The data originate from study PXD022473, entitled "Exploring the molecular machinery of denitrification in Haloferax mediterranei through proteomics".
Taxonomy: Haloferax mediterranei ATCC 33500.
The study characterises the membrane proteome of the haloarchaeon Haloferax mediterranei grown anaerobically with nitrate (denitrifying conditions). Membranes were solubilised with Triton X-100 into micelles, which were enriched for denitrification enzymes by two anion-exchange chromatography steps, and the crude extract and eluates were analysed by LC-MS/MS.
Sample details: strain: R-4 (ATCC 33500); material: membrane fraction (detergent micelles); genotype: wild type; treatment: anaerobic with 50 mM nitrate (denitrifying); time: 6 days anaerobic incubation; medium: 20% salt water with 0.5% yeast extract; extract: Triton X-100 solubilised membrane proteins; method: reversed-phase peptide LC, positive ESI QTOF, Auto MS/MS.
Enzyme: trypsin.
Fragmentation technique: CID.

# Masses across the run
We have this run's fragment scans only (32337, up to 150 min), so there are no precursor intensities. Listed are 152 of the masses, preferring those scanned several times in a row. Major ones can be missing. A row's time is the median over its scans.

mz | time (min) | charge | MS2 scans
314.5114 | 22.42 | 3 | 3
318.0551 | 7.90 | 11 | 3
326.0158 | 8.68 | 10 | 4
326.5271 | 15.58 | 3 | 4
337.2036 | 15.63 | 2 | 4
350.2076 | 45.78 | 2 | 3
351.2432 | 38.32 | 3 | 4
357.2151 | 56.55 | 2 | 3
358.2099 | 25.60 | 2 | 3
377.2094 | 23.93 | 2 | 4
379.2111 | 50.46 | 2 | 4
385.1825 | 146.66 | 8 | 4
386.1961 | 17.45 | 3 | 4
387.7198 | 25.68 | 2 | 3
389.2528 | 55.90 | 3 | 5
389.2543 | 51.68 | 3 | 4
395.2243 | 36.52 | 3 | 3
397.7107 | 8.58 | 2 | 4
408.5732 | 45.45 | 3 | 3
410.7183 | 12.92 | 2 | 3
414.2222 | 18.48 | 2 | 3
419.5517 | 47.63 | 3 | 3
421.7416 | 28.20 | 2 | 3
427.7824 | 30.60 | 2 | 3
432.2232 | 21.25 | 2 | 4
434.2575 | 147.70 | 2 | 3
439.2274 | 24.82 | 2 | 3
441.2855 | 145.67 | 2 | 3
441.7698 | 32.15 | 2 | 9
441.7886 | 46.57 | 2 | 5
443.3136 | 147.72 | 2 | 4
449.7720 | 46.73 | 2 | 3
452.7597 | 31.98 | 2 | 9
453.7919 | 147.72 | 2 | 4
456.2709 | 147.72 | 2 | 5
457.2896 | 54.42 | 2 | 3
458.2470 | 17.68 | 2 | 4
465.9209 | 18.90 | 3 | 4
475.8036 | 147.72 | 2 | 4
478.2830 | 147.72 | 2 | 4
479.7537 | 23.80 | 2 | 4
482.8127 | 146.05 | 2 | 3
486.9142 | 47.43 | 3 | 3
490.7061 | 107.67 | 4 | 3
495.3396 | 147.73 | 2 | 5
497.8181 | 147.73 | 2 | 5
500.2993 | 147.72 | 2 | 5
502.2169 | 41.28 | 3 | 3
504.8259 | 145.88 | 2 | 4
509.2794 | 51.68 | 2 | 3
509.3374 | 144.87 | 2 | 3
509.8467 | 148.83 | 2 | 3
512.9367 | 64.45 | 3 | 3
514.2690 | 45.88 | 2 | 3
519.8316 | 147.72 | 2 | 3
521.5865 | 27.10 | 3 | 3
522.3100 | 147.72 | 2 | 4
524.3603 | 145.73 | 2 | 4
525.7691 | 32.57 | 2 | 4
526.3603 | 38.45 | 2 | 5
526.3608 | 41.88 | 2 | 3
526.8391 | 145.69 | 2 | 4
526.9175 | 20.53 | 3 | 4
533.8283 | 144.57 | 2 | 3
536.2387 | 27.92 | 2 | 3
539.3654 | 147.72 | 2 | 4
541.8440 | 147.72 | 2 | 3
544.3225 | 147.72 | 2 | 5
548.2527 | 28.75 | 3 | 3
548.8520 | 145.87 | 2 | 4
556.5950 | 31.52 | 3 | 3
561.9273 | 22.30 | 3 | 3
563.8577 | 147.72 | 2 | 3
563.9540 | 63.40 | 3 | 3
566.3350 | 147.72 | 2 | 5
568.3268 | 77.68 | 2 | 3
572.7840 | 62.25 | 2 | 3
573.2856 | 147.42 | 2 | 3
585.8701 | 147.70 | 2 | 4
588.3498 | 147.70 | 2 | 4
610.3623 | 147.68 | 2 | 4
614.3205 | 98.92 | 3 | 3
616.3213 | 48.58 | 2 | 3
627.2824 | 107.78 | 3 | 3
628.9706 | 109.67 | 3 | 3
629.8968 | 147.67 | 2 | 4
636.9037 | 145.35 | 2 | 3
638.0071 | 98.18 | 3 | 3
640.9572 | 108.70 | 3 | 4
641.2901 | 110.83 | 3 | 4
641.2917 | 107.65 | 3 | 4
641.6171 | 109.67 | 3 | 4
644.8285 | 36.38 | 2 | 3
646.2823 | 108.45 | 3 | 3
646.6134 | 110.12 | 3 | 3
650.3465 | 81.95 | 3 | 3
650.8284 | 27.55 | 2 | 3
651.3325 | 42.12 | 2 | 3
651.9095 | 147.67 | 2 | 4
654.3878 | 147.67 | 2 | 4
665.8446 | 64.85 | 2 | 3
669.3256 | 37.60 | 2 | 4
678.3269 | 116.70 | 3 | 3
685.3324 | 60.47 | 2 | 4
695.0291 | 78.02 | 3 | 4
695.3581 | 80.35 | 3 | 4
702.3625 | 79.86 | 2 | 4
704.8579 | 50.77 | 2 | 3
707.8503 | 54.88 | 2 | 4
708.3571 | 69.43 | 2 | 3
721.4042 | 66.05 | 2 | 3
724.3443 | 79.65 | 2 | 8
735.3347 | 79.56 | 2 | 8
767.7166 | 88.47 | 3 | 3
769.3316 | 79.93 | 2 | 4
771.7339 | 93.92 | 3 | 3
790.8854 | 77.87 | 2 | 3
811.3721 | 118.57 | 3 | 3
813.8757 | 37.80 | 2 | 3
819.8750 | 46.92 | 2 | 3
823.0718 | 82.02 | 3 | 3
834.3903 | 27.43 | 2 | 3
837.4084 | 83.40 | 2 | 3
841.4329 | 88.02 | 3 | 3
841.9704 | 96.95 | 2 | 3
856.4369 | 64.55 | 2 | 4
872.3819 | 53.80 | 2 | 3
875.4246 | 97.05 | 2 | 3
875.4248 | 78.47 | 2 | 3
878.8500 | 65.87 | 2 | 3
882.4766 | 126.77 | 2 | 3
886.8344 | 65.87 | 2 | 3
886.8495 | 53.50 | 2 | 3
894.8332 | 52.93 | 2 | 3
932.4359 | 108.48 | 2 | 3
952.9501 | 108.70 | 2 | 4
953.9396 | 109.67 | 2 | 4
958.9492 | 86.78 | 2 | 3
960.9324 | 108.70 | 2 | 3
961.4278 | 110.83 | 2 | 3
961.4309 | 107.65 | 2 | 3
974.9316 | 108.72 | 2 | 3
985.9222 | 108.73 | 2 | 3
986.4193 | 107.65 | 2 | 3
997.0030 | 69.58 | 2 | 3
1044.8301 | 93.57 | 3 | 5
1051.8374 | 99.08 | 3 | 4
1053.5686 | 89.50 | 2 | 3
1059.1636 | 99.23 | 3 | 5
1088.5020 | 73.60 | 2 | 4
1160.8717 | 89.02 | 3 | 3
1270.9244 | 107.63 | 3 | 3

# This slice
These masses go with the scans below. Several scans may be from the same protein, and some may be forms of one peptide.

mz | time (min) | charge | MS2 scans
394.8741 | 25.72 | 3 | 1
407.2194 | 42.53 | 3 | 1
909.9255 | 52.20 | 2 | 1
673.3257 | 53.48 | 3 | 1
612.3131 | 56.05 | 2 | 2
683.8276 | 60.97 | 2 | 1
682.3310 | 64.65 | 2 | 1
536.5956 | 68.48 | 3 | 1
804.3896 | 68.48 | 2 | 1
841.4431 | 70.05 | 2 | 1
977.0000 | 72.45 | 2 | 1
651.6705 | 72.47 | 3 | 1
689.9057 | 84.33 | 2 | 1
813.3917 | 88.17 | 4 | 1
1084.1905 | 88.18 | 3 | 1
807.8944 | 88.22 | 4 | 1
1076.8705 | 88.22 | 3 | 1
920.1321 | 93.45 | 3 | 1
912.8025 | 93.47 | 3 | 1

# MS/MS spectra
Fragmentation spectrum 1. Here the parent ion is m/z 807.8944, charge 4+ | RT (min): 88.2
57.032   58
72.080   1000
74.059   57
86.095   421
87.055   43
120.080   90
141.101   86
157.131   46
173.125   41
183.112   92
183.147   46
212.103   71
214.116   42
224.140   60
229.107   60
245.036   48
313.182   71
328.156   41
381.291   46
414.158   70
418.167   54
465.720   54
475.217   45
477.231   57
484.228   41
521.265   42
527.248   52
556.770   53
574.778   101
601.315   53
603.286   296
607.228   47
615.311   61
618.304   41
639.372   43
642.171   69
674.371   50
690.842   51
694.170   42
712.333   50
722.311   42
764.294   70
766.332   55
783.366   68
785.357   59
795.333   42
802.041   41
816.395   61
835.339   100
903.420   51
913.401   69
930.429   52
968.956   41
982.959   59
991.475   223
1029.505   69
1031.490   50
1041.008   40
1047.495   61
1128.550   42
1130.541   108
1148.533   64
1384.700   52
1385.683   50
Fragment ions: 603.29 [y(5)], 816.40 [y(7)], 930.43 [y(8)], 465.72 [y(8)++], 1029.51 [y(9)], 1128.55 [y(10)], 1384.70 [y(13)], 991.48 [y(19)++], 1041.01 [y(20)++], 477.23 [b(4)], 835.34 [b(7)], 1047.50 [b(9)], 1148.53 [b(10)], 913.40 [y(8)-NH3], 982.96 [y(19)-NH3++], 1130.54 [b(10)-H2O], 212.10 [internal PN], 214.12 [internal VN], 313.18 [internal VVN], 414.16 [internal PNSD], 72.08 [immonium V], 74.06 [immonium T], 86.10 [immonium L/I], 87.06 [immonium N], 120.08 [immonium F]
Leading candidate: LDTFDNELVTVPNSDLANAAVVNNVANDQR
Match confidence: fairly high
Other candidates: none
From: Mechanosensitive ion channel family protein (BM92_12150, M0IVM7)

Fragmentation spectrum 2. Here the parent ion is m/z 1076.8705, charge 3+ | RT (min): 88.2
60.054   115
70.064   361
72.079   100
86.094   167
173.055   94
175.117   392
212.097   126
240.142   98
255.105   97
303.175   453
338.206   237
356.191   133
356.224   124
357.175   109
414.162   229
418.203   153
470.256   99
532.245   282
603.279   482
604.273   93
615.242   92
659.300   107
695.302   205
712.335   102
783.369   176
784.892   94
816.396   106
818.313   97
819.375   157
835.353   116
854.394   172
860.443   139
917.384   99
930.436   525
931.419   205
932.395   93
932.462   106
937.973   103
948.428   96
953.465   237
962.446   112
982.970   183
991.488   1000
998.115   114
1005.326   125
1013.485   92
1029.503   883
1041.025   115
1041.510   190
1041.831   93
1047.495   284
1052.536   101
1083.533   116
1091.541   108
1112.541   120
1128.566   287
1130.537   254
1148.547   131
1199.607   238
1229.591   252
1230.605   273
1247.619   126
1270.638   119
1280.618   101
The same neutral mass as scan 1, at another charge and at about the same time. The peaks in common include scan 1's b(10), y(5), y(7), y(8), y(9), y(10), y(19)++ and y(20)++.
Fragment ions: 175.12 [y(1)], 303.18 [y(2)], 418.20 [y(3)], 532.25 [y(4)], 603.28 [y(5)], 816.40 [y(7)], 930.44 [y(8)], 1029.50 [y(9)], 1128.57 [y(10)], 1199.61 [y(11)], 1270.64 [y(12)], 991.49 [y(19)++], 1041.03 [y(20)++], 1091.54 [y(21)++], 835.35 [b(7)], 948.43 [b(8)], 1047.50 [b(9)], 1148.55 [b(10)], 1247.62 [b(11)], 982.97 [y(19)-NH3++], 818.31 [b(7)-NH3], 931.42 [b(8)-NH3], 1130.54 [b(10)-H2O], 1229.59 [b(11)-H2O], 1230.61 [b(11)-NH3], 356.19 [internal NAAV], 357.18 [internal NEL], 414.16 [internal PNSD], 70.06 [immonium P], 72.08 [immonium V], 86.09 [immonium L/I]
Leading candidate: LDTFDNELVTVPNSDLANAAVVNNVANDQR
Match confidence: high
Other candidates: none
From: Mechanosensitive ion channel family protein (BM92_12150, M0IVM7)

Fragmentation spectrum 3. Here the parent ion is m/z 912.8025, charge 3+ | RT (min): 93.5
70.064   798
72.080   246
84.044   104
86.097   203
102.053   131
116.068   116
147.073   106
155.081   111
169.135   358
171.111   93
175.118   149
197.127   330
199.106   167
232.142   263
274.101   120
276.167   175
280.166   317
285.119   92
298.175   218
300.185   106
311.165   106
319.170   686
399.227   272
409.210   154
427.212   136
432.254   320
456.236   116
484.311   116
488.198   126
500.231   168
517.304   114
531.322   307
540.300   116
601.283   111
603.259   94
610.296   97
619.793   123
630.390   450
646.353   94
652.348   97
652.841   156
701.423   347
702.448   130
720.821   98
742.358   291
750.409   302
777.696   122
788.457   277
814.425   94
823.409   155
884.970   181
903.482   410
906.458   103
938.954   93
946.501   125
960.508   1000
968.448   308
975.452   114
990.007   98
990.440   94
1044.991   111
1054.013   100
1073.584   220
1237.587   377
Fragment ions: 175.12 [y(1)], 232.14 [y(2)], 319.17 [y(3)], 432.25 [y(4)], 531.32 [y(5)], 630.39 [y(6)], 701.42 [y(7)], 788.46 [y(8)], 903.48 [y(9)], 960.51 [y(10)], 1073.58 [y(11)], 652.35 [y(13)++], 750.41 [y(15)++], 884.97 [y(18)++], 399.23 [b(4)], 742.36 [b(7)], 968.45 [b(9)], 1237.59 [b(12)], 171.11 [internal LG], 197.13 [internal PV], 199.11 [internal PT], 274.10 [internal DSA], 280.17 [internal PVT-H2O], 298.18 [internal PVT], 540.30 [internal PVTEL], 70.06 [immonium P], 72.08 [immonium V], 84.04 [immonium E-H2O], 86.10 [immonium L/I], 102.05 [immonium E]
Leading candidate: IEGVLDDPEPTAPVTELGDSAVVLSGR
Match confidence: high
Other candidates: none
From: Mechanosensitive ion channel family protein (BM92_12150, M0IVM7)

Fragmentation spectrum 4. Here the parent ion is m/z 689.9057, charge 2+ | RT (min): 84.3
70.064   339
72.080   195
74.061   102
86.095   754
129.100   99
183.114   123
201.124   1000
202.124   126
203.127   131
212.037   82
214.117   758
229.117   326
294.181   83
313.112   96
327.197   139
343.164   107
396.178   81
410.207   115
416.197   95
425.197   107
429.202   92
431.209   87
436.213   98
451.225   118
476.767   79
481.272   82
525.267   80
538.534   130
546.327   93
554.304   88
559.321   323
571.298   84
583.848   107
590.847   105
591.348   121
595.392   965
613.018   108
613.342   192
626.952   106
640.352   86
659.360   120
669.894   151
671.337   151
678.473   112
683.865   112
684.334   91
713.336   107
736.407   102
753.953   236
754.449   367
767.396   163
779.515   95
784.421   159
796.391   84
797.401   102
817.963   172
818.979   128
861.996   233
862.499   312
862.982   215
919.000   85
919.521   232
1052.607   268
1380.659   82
Fragment ions: 595.39 [y(5)], 779.52 [y(7)], 1052.61 [y(10)], 214.12 [b(2)], 327.20 [b(3)], 671.34 [b(7)], 784.42 [b(8)], 767.40 [b(8)-NH3], 70.06 [immonium P], 72.08 [immonium V], 74.06 [immonium T], 86.10 [immonium L/I]
Leading candidate: VNIGDTAIPPLLR
Match confidence: fairly high
Other candidates: none
From: Uncharacterized protein (E6P09_19060, A0A4P8PCL7)

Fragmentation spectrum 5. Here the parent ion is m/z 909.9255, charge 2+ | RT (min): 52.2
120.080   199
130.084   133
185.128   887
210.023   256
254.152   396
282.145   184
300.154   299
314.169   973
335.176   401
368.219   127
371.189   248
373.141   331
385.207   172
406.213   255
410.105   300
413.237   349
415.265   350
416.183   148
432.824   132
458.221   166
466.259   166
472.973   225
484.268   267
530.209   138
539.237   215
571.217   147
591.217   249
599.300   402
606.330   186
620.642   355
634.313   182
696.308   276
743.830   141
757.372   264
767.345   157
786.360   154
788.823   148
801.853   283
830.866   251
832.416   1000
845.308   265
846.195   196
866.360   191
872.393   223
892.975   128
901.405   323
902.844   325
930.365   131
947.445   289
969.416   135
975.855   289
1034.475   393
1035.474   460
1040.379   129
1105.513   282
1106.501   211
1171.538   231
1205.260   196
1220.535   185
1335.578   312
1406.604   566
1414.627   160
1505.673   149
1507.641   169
Fragment ions: 335.18 [y(3)], 406.21 [y(4)], 606.33 [y(6)], 832.42 [y(8)], 947.45 [y(9)], 1034.48 [y(10)], 1105.51 [y(11)], 1220.54 [y(12)], 1335.58 [y(13)], 1406.60 [y(14)], 1505.67 [y(15)], 185.13 [b(2)], 314.17 [b(3)], 413.24 [b(4)], 599.30 [b(6)], 872.39 [b(9)], 130.08 [y(1)-NH3], 466.26 [b(5)-H2O], 767.35 [b(8)-H2O], 969.42 [b(10)-H2O], 901.41 [precursor-NH3++], 282.15 [internal AEV-H2O], 300.15 [internal AEV], 371.19 [internal AEVA], 1035.47 [y(10) 13C]
Leading candidate: LAEVADDASDPETVAGMK
Match confidence: high
Other candidates: none
From: DUF1641 domain-containing protein (HFX_0118, I3R0V0)

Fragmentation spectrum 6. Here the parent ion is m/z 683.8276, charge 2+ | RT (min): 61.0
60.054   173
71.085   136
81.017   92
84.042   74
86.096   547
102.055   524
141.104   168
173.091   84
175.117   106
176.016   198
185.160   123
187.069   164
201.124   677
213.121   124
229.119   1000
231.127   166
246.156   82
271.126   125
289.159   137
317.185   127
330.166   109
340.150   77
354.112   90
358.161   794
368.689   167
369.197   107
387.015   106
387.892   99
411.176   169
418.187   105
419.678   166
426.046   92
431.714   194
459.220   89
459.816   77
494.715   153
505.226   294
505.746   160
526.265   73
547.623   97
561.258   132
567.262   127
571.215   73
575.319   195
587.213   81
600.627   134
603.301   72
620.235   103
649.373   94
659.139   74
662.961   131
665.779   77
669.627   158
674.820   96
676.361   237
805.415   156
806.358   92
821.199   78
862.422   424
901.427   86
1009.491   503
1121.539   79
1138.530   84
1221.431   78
Fragment ions: 175.12 [y(1)], 246.16 [y(2)], 575.32 [y(5)], 676.36 [y(6)], 805.42 [y(7)], 862.42 [y(8)], 431.71 [y(8)++], 1009.49 [y(9)], 1138.53 [y(10)], 229.12 [b(2)], 358.16 [b(3)], 505.23 [b(4)], 561.26 [y(10)-NH3++], 340.15 [b(3)-H2O], 201.12 [a(2)], 330.17 [a(3)], 674.82 [precursor-H2O++], 187.07 [internal GE], 86.10 [immonium L/I], 102.06 [immonium E]
Leading candidate: DLEFGETELSAR
Match confidence: high
Other candidates: none
From: Alkylhydroperoxidase (HFX_0890, I3R301)

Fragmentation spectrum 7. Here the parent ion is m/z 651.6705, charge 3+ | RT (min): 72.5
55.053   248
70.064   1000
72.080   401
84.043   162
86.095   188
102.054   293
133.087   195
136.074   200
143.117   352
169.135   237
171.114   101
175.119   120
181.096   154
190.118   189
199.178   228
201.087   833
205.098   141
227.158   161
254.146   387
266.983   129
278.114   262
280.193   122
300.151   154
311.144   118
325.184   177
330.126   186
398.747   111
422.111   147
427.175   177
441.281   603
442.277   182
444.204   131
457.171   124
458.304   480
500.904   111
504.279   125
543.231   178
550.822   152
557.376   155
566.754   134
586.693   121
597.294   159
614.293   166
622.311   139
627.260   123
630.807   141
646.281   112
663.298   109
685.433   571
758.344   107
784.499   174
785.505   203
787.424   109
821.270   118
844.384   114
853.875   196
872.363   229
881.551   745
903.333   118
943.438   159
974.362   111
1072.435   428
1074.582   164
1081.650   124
Fragment ions: 175.12 [y(1)], 458.30 [y(4)], 557.38 [y(5)], 685.43 [y(7)], 784.50 [y(8)], 881.55 [y(9)], 441.28 [y(9)++], 1081.65 [y(11)], 171.11 [b(2)], 543.23 [b(6)], 872.36 [b(9)], 1072.44 [b(11)], 143.12 [a(2)], 201.09 [internal AE], 325.18 [internal PVGA], 330.13 [internal AEE], 70.06 [immonium P], 72.08 [immonium V], 86.10 [immonium L/I], 102.05 [immonium E]
Leading candidate: AVGDAEEAEAEPVGAVGLLR
Match confidence: fairly high
Other candidates: none
From: DUF1641 domain-containing protein (HFX_0118, I3R0V0)

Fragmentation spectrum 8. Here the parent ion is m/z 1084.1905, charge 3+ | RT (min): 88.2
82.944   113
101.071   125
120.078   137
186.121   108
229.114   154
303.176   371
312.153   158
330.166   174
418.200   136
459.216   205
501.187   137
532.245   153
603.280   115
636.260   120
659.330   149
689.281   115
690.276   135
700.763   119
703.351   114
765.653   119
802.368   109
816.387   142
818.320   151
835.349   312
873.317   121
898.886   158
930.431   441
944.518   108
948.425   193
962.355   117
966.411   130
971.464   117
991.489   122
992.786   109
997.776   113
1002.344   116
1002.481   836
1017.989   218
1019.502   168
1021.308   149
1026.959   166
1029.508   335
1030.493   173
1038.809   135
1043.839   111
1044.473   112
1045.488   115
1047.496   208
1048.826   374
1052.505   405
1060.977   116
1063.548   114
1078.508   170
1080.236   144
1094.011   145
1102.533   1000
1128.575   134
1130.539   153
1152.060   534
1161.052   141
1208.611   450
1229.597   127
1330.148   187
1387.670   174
Compared with scan 2, the neutral mass is about 21.96 Da heavier. Shared peaks include that scan's y(2), y(3), y(4), y(5), y(7), y(8), y(9) and y(10). Moved by the same mass, divided by the ion's charge: that scan's y(19)++ to 1002.48, y(21)++ to 1102.53.
Fragment ions: 303.18 [y(2)], 418.20 [y(3)], 532.25 [y(4)], 603.28 [y(5)], 816.39 [y(7)], 930.43 [y(8)], 1029.51 [y(9)], 1128.58 [y(10)], 1002.48 [y(19)++], 1102.53 [y(21)++], 1152.06 [y(22)++], 1208.61 [y(23)++], 1330.15 [y(25)++], 1387.67 [y(26)++], 229.11 [b(2)], 330.17 [b(3)], 835.35 [b(7)], 948.43 [b(8)], 1047.50 [b(9)], 1094.01 [y(21)-NH3++], 312.15 [b(3)-H2O], 459.22 [b(4)-H2O], 689.28 [b(6)-NH3], 818.32 [b(7)-NH3], 1030.49 [b(9)-NH3], 1130.54 [b(10)-H2O], 1229.60 [b(11)-H2O], 1019.50 [a(9)], 1078.51 [precursor-NH3+++], 101.07 [immonium Q], 120.08 [immonium F]
Leading candidate: LDTFDNELVTVPNSDLANAAVVNNVANDQR plus a sodium ion in place of a proton (+21.982 Da), site not determined
Match confidence: fairly high
Other candidates: none
From: Mechanosensitive ion channel family protein (BM92_12150, M0IVM7)

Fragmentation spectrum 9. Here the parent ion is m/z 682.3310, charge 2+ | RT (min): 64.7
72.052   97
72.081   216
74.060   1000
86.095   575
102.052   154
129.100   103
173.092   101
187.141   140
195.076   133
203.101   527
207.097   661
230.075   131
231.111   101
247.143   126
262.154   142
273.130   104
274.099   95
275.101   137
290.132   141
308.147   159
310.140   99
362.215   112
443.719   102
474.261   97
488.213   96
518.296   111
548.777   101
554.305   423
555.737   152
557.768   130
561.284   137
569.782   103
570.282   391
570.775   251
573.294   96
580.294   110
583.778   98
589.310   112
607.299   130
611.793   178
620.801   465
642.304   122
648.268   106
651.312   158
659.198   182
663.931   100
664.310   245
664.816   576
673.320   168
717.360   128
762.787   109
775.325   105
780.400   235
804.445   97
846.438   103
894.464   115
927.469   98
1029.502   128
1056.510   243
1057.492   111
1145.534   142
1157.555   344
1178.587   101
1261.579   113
Fragment ions: 207.10 [y(2)], 308.15 [y(3)], 554.31 [b(5)], 780.40 [b(7)], 927.47 [b(8)], 1056.51 [b(9)], 1157.56 [b(10)], 290.13 [y(3)-H2O], 570.28 [b(10)-H2O++], 620.80 [b(11)-H2O++], 673.32 [precursor-H2O++], 72.08 [immonium V], 74.06 [immonium T], 86.10 [immonium L/I]
Leading candidate: IGVFHPEFETTS
Match confidence: fairly high
Other candidates: none
From: Uncharacterized protein (E6P09_19060, A0A4P8PCL7)

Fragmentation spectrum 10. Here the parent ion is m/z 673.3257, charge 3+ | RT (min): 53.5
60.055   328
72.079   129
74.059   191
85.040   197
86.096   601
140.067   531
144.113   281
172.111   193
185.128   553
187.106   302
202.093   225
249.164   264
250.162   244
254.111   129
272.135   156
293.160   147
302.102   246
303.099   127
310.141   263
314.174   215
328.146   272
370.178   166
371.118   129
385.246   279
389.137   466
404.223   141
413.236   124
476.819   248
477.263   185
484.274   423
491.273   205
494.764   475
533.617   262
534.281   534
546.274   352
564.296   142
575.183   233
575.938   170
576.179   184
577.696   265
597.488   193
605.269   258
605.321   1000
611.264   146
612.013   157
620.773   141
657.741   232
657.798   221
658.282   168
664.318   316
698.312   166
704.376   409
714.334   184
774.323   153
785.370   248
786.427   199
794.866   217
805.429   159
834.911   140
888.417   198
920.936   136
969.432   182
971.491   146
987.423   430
Compared with scan 5, the neutral mass is about 199.12 Da heavier. The peaks in common include scan 5's b(2), b(3) and b(4). Shifted by that mass: scan 5's y(4) to 605.32 (y(5) here).
Fragment ions: 477.26 [y(3)], 534.28 [y(4)], 605.32 [y(5)], 704.38 [y(6)], 805.43 [y(7)], 185.13 [b(2)], 314.17 [b(3)], 413.24 [b(4)], 484.27 [b(5)], 714.33 [b(7)], 785.37 [b(8)], 987.42 [b(10)], 969.43 [b(10)-H2O], 385.25 [a(4)], 72.08 [immonium V], 74.06 [immonium T], 86.10 [immonium L/I]
Leading candidate: LAEVADDASDPETVAGMK[Carbamyl]R
Match confidence: fairly high
Other candidates: none
From: DUF1641 domain-containing protein (HFX_0118, I3R0V0)

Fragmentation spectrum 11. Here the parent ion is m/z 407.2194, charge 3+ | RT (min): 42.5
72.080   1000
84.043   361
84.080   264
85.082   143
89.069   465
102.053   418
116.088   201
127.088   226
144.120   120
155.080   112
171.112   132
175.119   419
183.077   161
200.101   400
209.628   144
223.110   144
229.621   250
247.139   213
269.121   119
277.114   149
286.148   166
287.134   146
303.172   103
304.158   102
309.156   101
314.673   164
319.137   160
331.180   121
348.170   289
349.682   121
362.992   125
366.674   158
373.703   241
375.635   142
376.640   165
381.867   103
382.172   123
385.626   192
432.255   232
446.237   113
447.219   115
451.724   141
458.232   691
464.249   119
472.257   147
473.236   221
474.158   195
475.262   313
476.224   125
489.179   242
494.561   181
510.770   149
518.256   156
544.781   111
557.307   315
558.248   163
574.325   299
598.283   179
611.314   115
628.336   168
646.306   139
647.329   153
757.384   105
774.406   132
Fragment ions: 175.12 [y(1)], 304.16 [y(2)], 475.26 [y(3)], 574.33 [y(4)], 774.41 [y(6)], 510.77 [y(8)++], 200.10 [b(2)], 446.24 [b(4)], 646.31 [b(6)], 286.15 [y(2)-H2O], 287.13 [y(2)-NH3], 458.23 [y(3)-NH3], 229.62 [y(3)-NH3++], 557.31 [y(4)-NH3], 628.34 [y(5)-NH3], 314.67 [y(5)-NH3++], 757.38 [y(6)-NH3], 183.08 [b(2)-NH3], 558.25 [b(5)-NH3], 447.22 [internal FVEA], 72.08 [immonium V], 84.04 [immonium E-H2O], 102.05 [immonium E]
Leading candidate: AQFVEAVK[Carbamyl]ER
Match confidence: fairly high
Other candidates: none
From: Mechanosensitive ion channel family protein (BM92_12150, M0IVM7)

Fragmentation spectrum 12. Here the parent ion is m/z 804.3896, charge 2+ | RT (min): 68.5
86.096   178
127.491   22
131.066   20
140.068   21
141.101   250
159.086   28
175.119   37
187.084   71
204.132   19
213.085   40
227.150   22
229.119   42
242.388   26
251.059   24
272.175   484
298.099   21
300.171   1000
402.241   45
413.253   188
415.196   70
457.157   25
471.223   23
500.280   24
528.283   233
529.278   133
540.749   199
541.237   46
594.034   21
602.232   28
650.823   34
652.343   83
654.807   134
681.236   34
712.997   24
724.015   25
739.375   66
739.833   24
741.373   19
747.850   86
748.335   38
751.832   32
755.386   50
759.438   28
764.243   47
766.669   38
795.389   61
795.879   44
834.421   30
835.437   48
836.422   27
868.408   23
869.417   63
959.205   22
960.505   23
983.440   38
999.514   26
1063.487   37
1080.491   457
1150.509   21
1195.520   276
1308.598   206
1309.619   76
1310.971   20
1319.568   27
Fragment ions: 175.12 [y(1)], 402.24 [y(4)], 652.34 [y(6)], 739.38 [y(7)], 868.41 [y(8)], 983.44 [y(9)], 1080.49 [y(10)], 540.75 [y(10)++], 1195.52 [y(11)], 1308.60 [y(12)], 654.81 [y(12)++], 747.85 [y(13)++], 300.17 [b(2)], 413.25 [b(3)], 528.28 [b(4)], 869.42 [b(7)], 1063.49 [y(10)-NH3], 272.18 [a(2)], 795.39 [precursor-H2O++], 795.88 [precursor-NH3++], 213.09 [internal DP], 229.12 [internal ID], 415.20 [internal WID], 457.16 [internal DPDE], 86.10 [immonium L/I]
Leading candidate: LWIDPDESSYGAVR
Match confidence: high
Other candidates: none
From: Mechanosensitive ion channel family protein (BM92_12150, M0IVM7)

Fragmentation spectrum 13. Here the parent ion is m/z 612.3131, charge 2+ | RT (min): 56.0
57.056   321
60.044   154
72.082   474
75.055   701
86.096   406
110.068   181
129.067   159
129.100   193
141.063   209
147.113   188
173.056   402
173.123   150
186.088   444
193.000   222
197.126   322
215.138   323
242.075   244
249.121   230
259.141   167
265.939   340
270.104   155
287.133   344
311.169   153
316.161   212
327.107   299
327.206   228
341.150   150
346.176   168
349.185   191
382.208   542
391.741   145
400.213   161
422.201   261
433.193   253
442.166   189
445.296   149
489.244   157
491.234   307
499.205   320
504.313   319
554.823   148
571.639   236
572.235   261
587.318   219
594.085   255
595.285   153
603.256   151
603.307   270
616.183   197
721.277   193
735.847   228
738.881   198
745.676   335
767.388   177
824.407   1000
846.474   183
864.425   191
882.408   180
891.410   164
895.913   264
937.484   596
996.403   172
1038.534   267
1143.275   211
Fragment ions: 767.39 [y(7)], 824.41 [y(8)], 937.48 [y(9)], 1038.53 [y(10)], 186.09 [b(2)], 287.13 [b(3)], 400.21 [b(4)], 316.16 [y(3)-NH3], 270.10 [b(3)-NH3], 382.21 [b(4)-H2O], 259.14 [a(3)], 603.31 [precursor-H2O++], 72.08 [immonium V], 86.10 [immonium L/I]
Leading candidate: GQTIGGVMFTGR
Match confidence: fairly high
Other candidates: none
From: Uncharacterized protein (HFX_2695, I3R813)

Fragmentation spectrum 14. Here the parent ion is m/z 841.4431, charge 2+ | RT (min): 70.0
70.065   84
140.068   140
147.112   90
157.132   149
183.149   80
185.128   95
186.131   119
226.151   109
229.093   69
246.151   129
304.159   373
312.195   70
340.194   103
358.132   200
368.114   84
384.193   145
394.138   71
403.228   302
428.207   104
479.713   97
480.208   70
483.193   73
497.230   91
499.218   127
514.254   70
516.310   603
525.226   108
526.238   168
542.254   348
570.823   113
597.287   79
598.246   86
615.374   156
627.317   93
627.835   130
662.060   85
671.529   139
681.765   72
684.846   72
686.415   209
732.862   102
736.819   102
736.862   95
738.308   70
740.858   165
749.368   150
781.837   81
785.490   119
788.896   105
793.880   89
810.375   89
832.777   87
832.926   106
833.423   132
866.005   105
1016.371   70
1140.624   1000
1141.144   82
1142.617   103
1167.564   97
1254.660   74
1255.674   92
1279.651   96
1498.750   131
Fragment ions: 304.16 [y(2)], 403.23 [y(3)], 516.31 [y(4)], 615.37 [y(5)], 686.42 [y(6)], 785.49 [y(7)], 1140.62 [y(10)], 570.82 [y(10)++], 1254.66 [y(11)], 627.84 [y(11)++], 684.85 [y(12)++], 749.37 [y(13)++], 185.13 [b(2)], 428.21 [b(4)], 542.25 [b(5)], 1279.65 [b(12)], 740.86 [y(13)-NH3++], 525.23 [b(5)-NH3], 157.13 [a(2)], 832.93 [precursor-NH3++], 229.09 [internal NN], 358.13 [internal ENN], 70.07 [immonium P], 833.42 [precursor-NH3++ 13C], 1255.67 [y(11) 13C]
Leading candidate: AIENNPEEVAVLVER
Match confidence: high
Other candidates: none
From: DUF1641 domain-containing protein (HFX_0118, I3R0V0)

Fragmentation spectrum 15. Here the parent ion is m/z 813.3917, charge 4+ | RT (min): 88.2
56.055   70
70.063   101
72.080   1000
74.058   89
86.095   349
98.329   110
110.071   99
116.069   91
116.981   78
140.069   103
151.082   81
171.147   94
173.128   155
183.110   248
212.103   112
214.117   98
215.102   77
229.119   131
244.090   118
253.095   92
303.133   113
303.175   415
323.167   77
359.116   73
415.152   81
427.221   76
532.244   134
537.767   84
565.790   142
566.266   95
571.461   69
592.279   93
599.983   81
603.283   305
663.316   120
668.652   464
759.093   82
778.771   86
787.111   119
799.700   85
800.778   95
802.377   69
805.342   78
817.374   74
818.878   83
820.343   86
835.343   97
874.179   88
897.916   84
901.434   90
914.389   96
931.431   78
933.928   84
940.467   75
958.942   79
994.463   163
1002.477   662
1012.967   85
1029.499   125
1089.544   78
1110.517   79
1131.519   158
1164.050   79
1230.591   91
Fragment ions: 303.18 [y(2)], 532.24 [y(4)], 603.28 [y(5)], 1029.50 [y(9)], 1002.48 [y(19)++], 229.12 [b(2)], 835.34 [b(7)], 1131.52 [b(10)-NH3], 1230.59 [b(11)-NH3], 212.10 [internal PN], 214.12 [internal VN], 244.09 [internal NE], 359.12 [internal DNE], 70.06 [immonium P], 72.08 [immonium V], 86.10 [immonium L/I]
Leading candidate: LDTFDNELVTVPNSDLANAAVVNNVANDQR with a sodium ion in place of a proton (+21.982 Da) (unlocalised)
Match confidence: low
Other candidates: none
From: Mechanosensitive ion channel family protein (BM92_12150, M0IVM7), if the peptide is right

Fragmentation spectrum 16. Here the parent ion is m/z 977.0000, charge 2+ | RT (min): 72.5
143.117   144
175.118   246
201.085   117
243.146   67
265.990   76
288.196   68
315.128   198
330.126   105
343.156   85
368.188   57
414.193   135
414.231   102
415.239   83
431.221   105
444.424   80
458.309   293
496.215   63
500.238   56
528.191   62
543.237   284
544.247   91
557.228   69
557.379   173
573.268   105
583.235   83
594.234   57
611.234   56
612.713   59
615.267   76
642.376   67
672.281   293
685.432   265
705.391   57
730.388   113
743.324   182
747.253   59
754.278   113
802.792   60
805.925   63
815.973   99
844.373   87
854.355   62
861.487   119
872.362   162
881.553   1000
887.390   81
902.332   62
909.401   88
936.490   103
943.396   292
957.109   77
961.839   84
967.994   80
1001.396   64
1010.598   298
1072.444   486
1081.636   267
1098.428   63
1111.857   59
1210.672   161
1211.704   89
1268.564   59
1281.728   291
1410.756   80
The same neutral mass as scan 7, in a different charge state and at about the same time. Shared peaks include scan 7's b(9), b(11), y(1), y(4), y(5), y(7), y(9) and y(11).
Fragment ions: 175.12 [y(1)], 458.31 [y(4)], 557.38 [y(5)], 685.43 [y(7)], 881.55 [y(9)], 1010.60 [y(10)], 1081.64 [y(11)], 1210.67 [y(12)], 1281.73 [y(13)], 1410.76 [y(14)], 805.93 [y(16)++], 343.16 [b(4)], 414.19 [b(5)], 543.24 [b(6)], 672.28 [b(7)], 743.32 [b(8)], 872.36 [b(9)], 943.40 [b(10)], 1072.44 [b(11)], 1268.56 [b(13)], 854.36 [b(9)-H2O], 143.12 [a(2)], 844.37 [a(9)], 967.99 [precursor-H2O++], 201.09 [internal AE]
Leading candidate: AVGDAEEAEAEPVGAVGLLR
Match confidence: high
Other candidates: none
From: DUF1641 domain-containing protein (HFX_0118, I3R0V0)

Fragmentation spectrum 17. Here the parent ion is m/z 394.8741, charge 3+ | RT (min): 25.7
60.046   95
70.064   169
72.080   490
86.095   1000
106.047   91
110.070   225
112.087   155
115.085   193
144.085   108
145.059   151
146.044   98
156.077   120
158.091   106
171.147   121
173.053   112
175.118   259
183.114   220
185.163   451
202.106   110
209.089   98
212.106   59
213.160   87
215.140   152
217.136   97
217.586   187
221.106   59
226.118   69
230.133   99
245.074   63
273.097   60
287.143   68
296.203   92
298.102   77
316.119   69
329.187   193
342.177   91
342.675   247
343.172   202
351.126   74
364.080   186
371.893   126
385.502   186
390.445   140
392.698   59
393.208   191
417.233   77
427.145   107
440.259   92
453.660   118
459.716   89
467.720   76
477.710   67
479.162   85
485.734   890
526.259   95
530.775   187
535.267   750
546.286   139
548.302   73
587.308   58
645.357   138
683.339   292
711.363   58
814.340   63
Fragment ions: 175.12 [y(1)], 546.29 [y(4)], 683.34 [y(5)], 342.18 [y(5)++], 392.70 [y(6)++], 485.73 [y(8)++], 535.27 [y(9)++], 213.16 [b(2)], 158.09 [y(1)-NH3], 526.26 [y(9)-H2O++], 185.16 [a(2)], 72.08 [immonium V], 86.10 [immonium L/I], 110.07 [immonium H], 112.09 [immonium R-NH3]
Leading candidate: LVGETHELER
Match confidence: high
Other candidates: none
From: UPF0201 protein HFX_0137 (HFX_0137, I3R0W9)

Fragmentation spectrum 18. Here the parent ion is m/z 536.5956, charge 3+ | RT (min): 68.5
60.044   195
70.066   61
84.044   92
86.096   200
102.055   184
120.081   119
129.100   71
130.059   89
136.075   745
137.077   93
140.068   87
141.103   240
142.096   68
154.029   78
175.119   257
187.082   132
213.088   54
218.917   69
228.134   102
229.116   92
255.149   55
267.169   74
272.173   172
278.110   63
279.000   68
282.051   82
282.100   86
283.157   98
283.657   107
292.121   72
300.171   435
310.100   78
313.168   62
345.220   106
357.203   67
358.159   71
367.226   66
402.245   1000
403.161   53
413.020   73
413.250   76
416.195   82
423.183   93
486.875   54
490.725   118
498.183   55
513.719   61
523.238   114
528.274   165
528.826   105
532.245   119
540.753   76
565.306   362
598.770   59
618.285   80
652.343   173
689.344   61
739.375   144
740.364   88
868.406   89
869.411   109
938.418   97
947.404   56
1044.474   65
Same neutral mass as scan 12, at another charge and at about the same time. Shared peaks include scan 12's b(4), b(7), y(1), y(4), y(6), y(7), y(8) and y(10)++.
Fragment ions: 175.12 [y(1)], 345.22 [y(3)], 402.25 [y(4)], 565.31 [y(5)], 283.16 [y(5)++], 652.34 [y(6)], 739.38 [y(7)], 868.41 [y(8)], 540.75 [y(10)++], 300.17 [b(2)], 413.25 [b(3)], 528.27 [b(4)], 740.36 [b(6)], 869.41 [b(7)], 532.25 [y(10)-NH3++], 938.42 [b(8)-H2O], 272.17 [a(2)], 213.09 [internal DP], 228.13 [internal GAV], 229.12 [internal ID], 60.04 [immonium S], 70.07 [immonium P], 84.04 [immonium E-H2O], 86.10 [immonium L/I], 102.06 [immonium E], 136.08 [immonium Y], 137.08 [immonium Y 13C]
Leading candidate: LWIDPDESSYGAVR
Match confidence: high
Other candidates: none
From: Mechanosensitive ion channel family protein (BM92_12150, M0IVM7)

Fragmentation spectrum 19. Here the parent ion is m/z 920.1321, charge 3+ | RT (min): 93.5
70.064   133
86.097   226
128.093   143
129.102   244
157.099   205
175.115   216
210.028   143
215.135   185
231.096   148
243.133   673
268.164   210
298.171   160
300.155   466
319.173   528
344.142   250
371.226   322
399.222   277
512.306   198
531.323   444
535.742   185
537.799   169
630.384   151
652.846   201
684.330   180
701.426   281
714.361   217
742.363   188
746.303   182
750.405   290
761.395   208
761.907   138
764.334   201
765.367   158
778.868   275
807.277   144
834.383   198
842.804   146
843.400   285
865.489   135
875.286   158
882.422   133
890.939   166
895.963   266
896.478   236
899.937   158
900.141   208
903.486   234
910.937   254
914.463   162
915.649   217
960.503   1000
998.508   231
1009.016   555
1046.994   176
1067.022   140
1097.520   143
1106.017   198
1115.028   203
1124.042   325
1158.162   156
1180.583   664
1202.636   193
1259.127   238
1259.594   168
Compared with scan 3, this peptide measures about 21.99 Da heavier. The peaks in common include that scan's b(7), y(3), y(5), y(6), y(7), y(9), y(10) and y(15)++. Shifted by that mass: scan 3's b(12) to 1259.59.
Fragment ions: 319.17 [y(3)], 531.32 [y(5)], 630.38 [y(6)], 701.43 [y(7)], 903.49 [y(9)], 960.50 [y(10)], 1202.64 [y(12)], 750.41 [y(15)++], 1009.02 [y(20)++], 1124.04 [y(22)++], 1180.58 [y(23)++], 243.13 [b(2)], 300.16 [b(3)], 399.22 [b(4)], 512.31 [b(5)], 742.36 [b(7)], 1259.59 [b(12)], 1115.03 [y(22)-H2O++], 215.14 [a(2)], 371.23 [a(4)], 714.36 [a(7)], 914.46 [precursor-NH3+++], 231.10 [internal TE], 268.16 [internal APV], 344.14 [internal LDD], 70.06 [immonium P], 86.10 [immonium L/I]
Leading candidate: IEGVLDDPEPTAPVTELGDSAVVLSGR and a sodium ion in place of a proton (+21.982 Da), position not fixed by the fragments
Match confidence: fairly high
Other candidates: none
From: Mechanosensitive ion channel family protein (BM92_12150, M0IVM7)

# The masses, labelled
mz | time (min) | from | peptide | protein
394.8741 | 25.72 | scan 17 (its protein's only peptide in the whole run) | LVGETHELER | UPF0201 protein HFX_0137 (I3R0W9) (rests on one peptide)
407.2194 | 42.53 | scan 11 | AQFVEAVK[Carbamyl]ER | Mechanosensitive ion channel family protein (M0IVM7)
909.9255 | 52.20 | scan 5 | LAEVADDASDPETVAGMK | DUF1641 domain-containing protein (I3R0V0)
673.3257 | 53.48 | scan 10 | LAEVADDASDPETVAGMK[Carbamyl]R | DUF1641 domain-containing protein (I3R0V0)
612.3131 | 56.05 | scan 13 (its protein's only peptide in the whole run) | GQTIGGVMFTGR | Uncharacterized protein (I3R813) (rests on one peptide)
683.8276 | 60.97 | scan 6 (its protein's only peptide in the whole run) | DLEFGETELSAR | Alkylhydroperoxidase (I3R301) (rests on one peptide)
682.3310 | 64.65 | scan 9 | IGVFHPEFETTS | Uncharacterized protein (A0A4P8PCL7)
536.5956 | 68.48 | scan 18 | LWIDPDESSYGAVR | Mechanosensitive ion channel family protein (M0IVM7)
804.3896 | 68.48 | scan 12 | LWIDPDESSYGAVR | Mechanosensitive ion channel family protein (M0IVM7)
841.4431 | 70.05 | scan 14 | AIENNPEEVAVLVER | DUF1641 domain-containing protein (I3R0V0)
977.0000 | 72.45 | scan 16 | AVGDAEEAEAEPVGAVGLLR | DUF1641 domain-containing protein (I3R0V0)
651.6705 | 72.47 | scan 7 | AVGDAEEAEAEPVGAVGLLR | DUF1641 domain-containing protein (I3R0V0)
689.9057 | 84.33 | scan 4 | VNIGDTAIPPLLR | Uncharacterized protein (A0A4P8PCL7)
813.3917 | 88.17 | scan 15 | LDTFDNELVTVPNSDLANAAVVNNVANDQR + a sodium ion in place of a proton (+21.982 Da) (site open) (only a guess) | Mechanosensitive ion channel family protein (M0IVM7), if the peptide is right
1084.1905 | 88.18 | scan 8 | LDTFDNELVTVPNSDLANAAVVNNVANDQR plus a sodium ion in place of a proton (+21.982 Da), site not determined | Mechanosensitive ion channel family protein (M0IVM7)
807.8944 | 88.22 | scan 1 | LDTFDNELVTVPNSDLANAAVVNNVANDQR | Mechanosensitive ion channel family protein (M0IVM7)
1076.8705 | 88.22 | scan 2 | LDTFDNELVTVPNSDLANAAVVNNVANDQR | Mechanosensitive ion channel family protein (M0IVM7)
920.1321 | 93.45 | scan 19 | IEGVLDDPEPTAPVTELGDSAVVLSGR, carrying a sodium ion in place of a proton (+21.982 Da) at an undetermined site | Mechanosensitive ion channel family protein (M0IVM7)
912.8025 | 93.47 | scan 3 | IEGVLDDPEPTAPVTELGDSAVVLSGR | Mechanosensitive ion channel family protein (M0IVM7)

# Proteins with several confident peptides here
- Scans 1, 2, 3, 8, 11, 12, 18 and 19: 4 peptides of Mechanosensitive ion channel family protein (BM92_12150, M0IVM7). These scans cover residues 153-182 and 210-260 of its 293 residues. Scan 15 may belong here too.
- Scans 4 and 9: 2 peptides of Uncharacterized protein (E6P09_19060, A0A4P8PCL7). These scans cover residues 137-149 and 205-216 of its 216 residues.
- Scans 5, 7, 10, 14 and 16: 4 peptides of DUF1641 domain-containing protein (HFX_0118, I3R0V0). These scans cover residues 21-35, 68-86 and 90-109 of its 137 residues.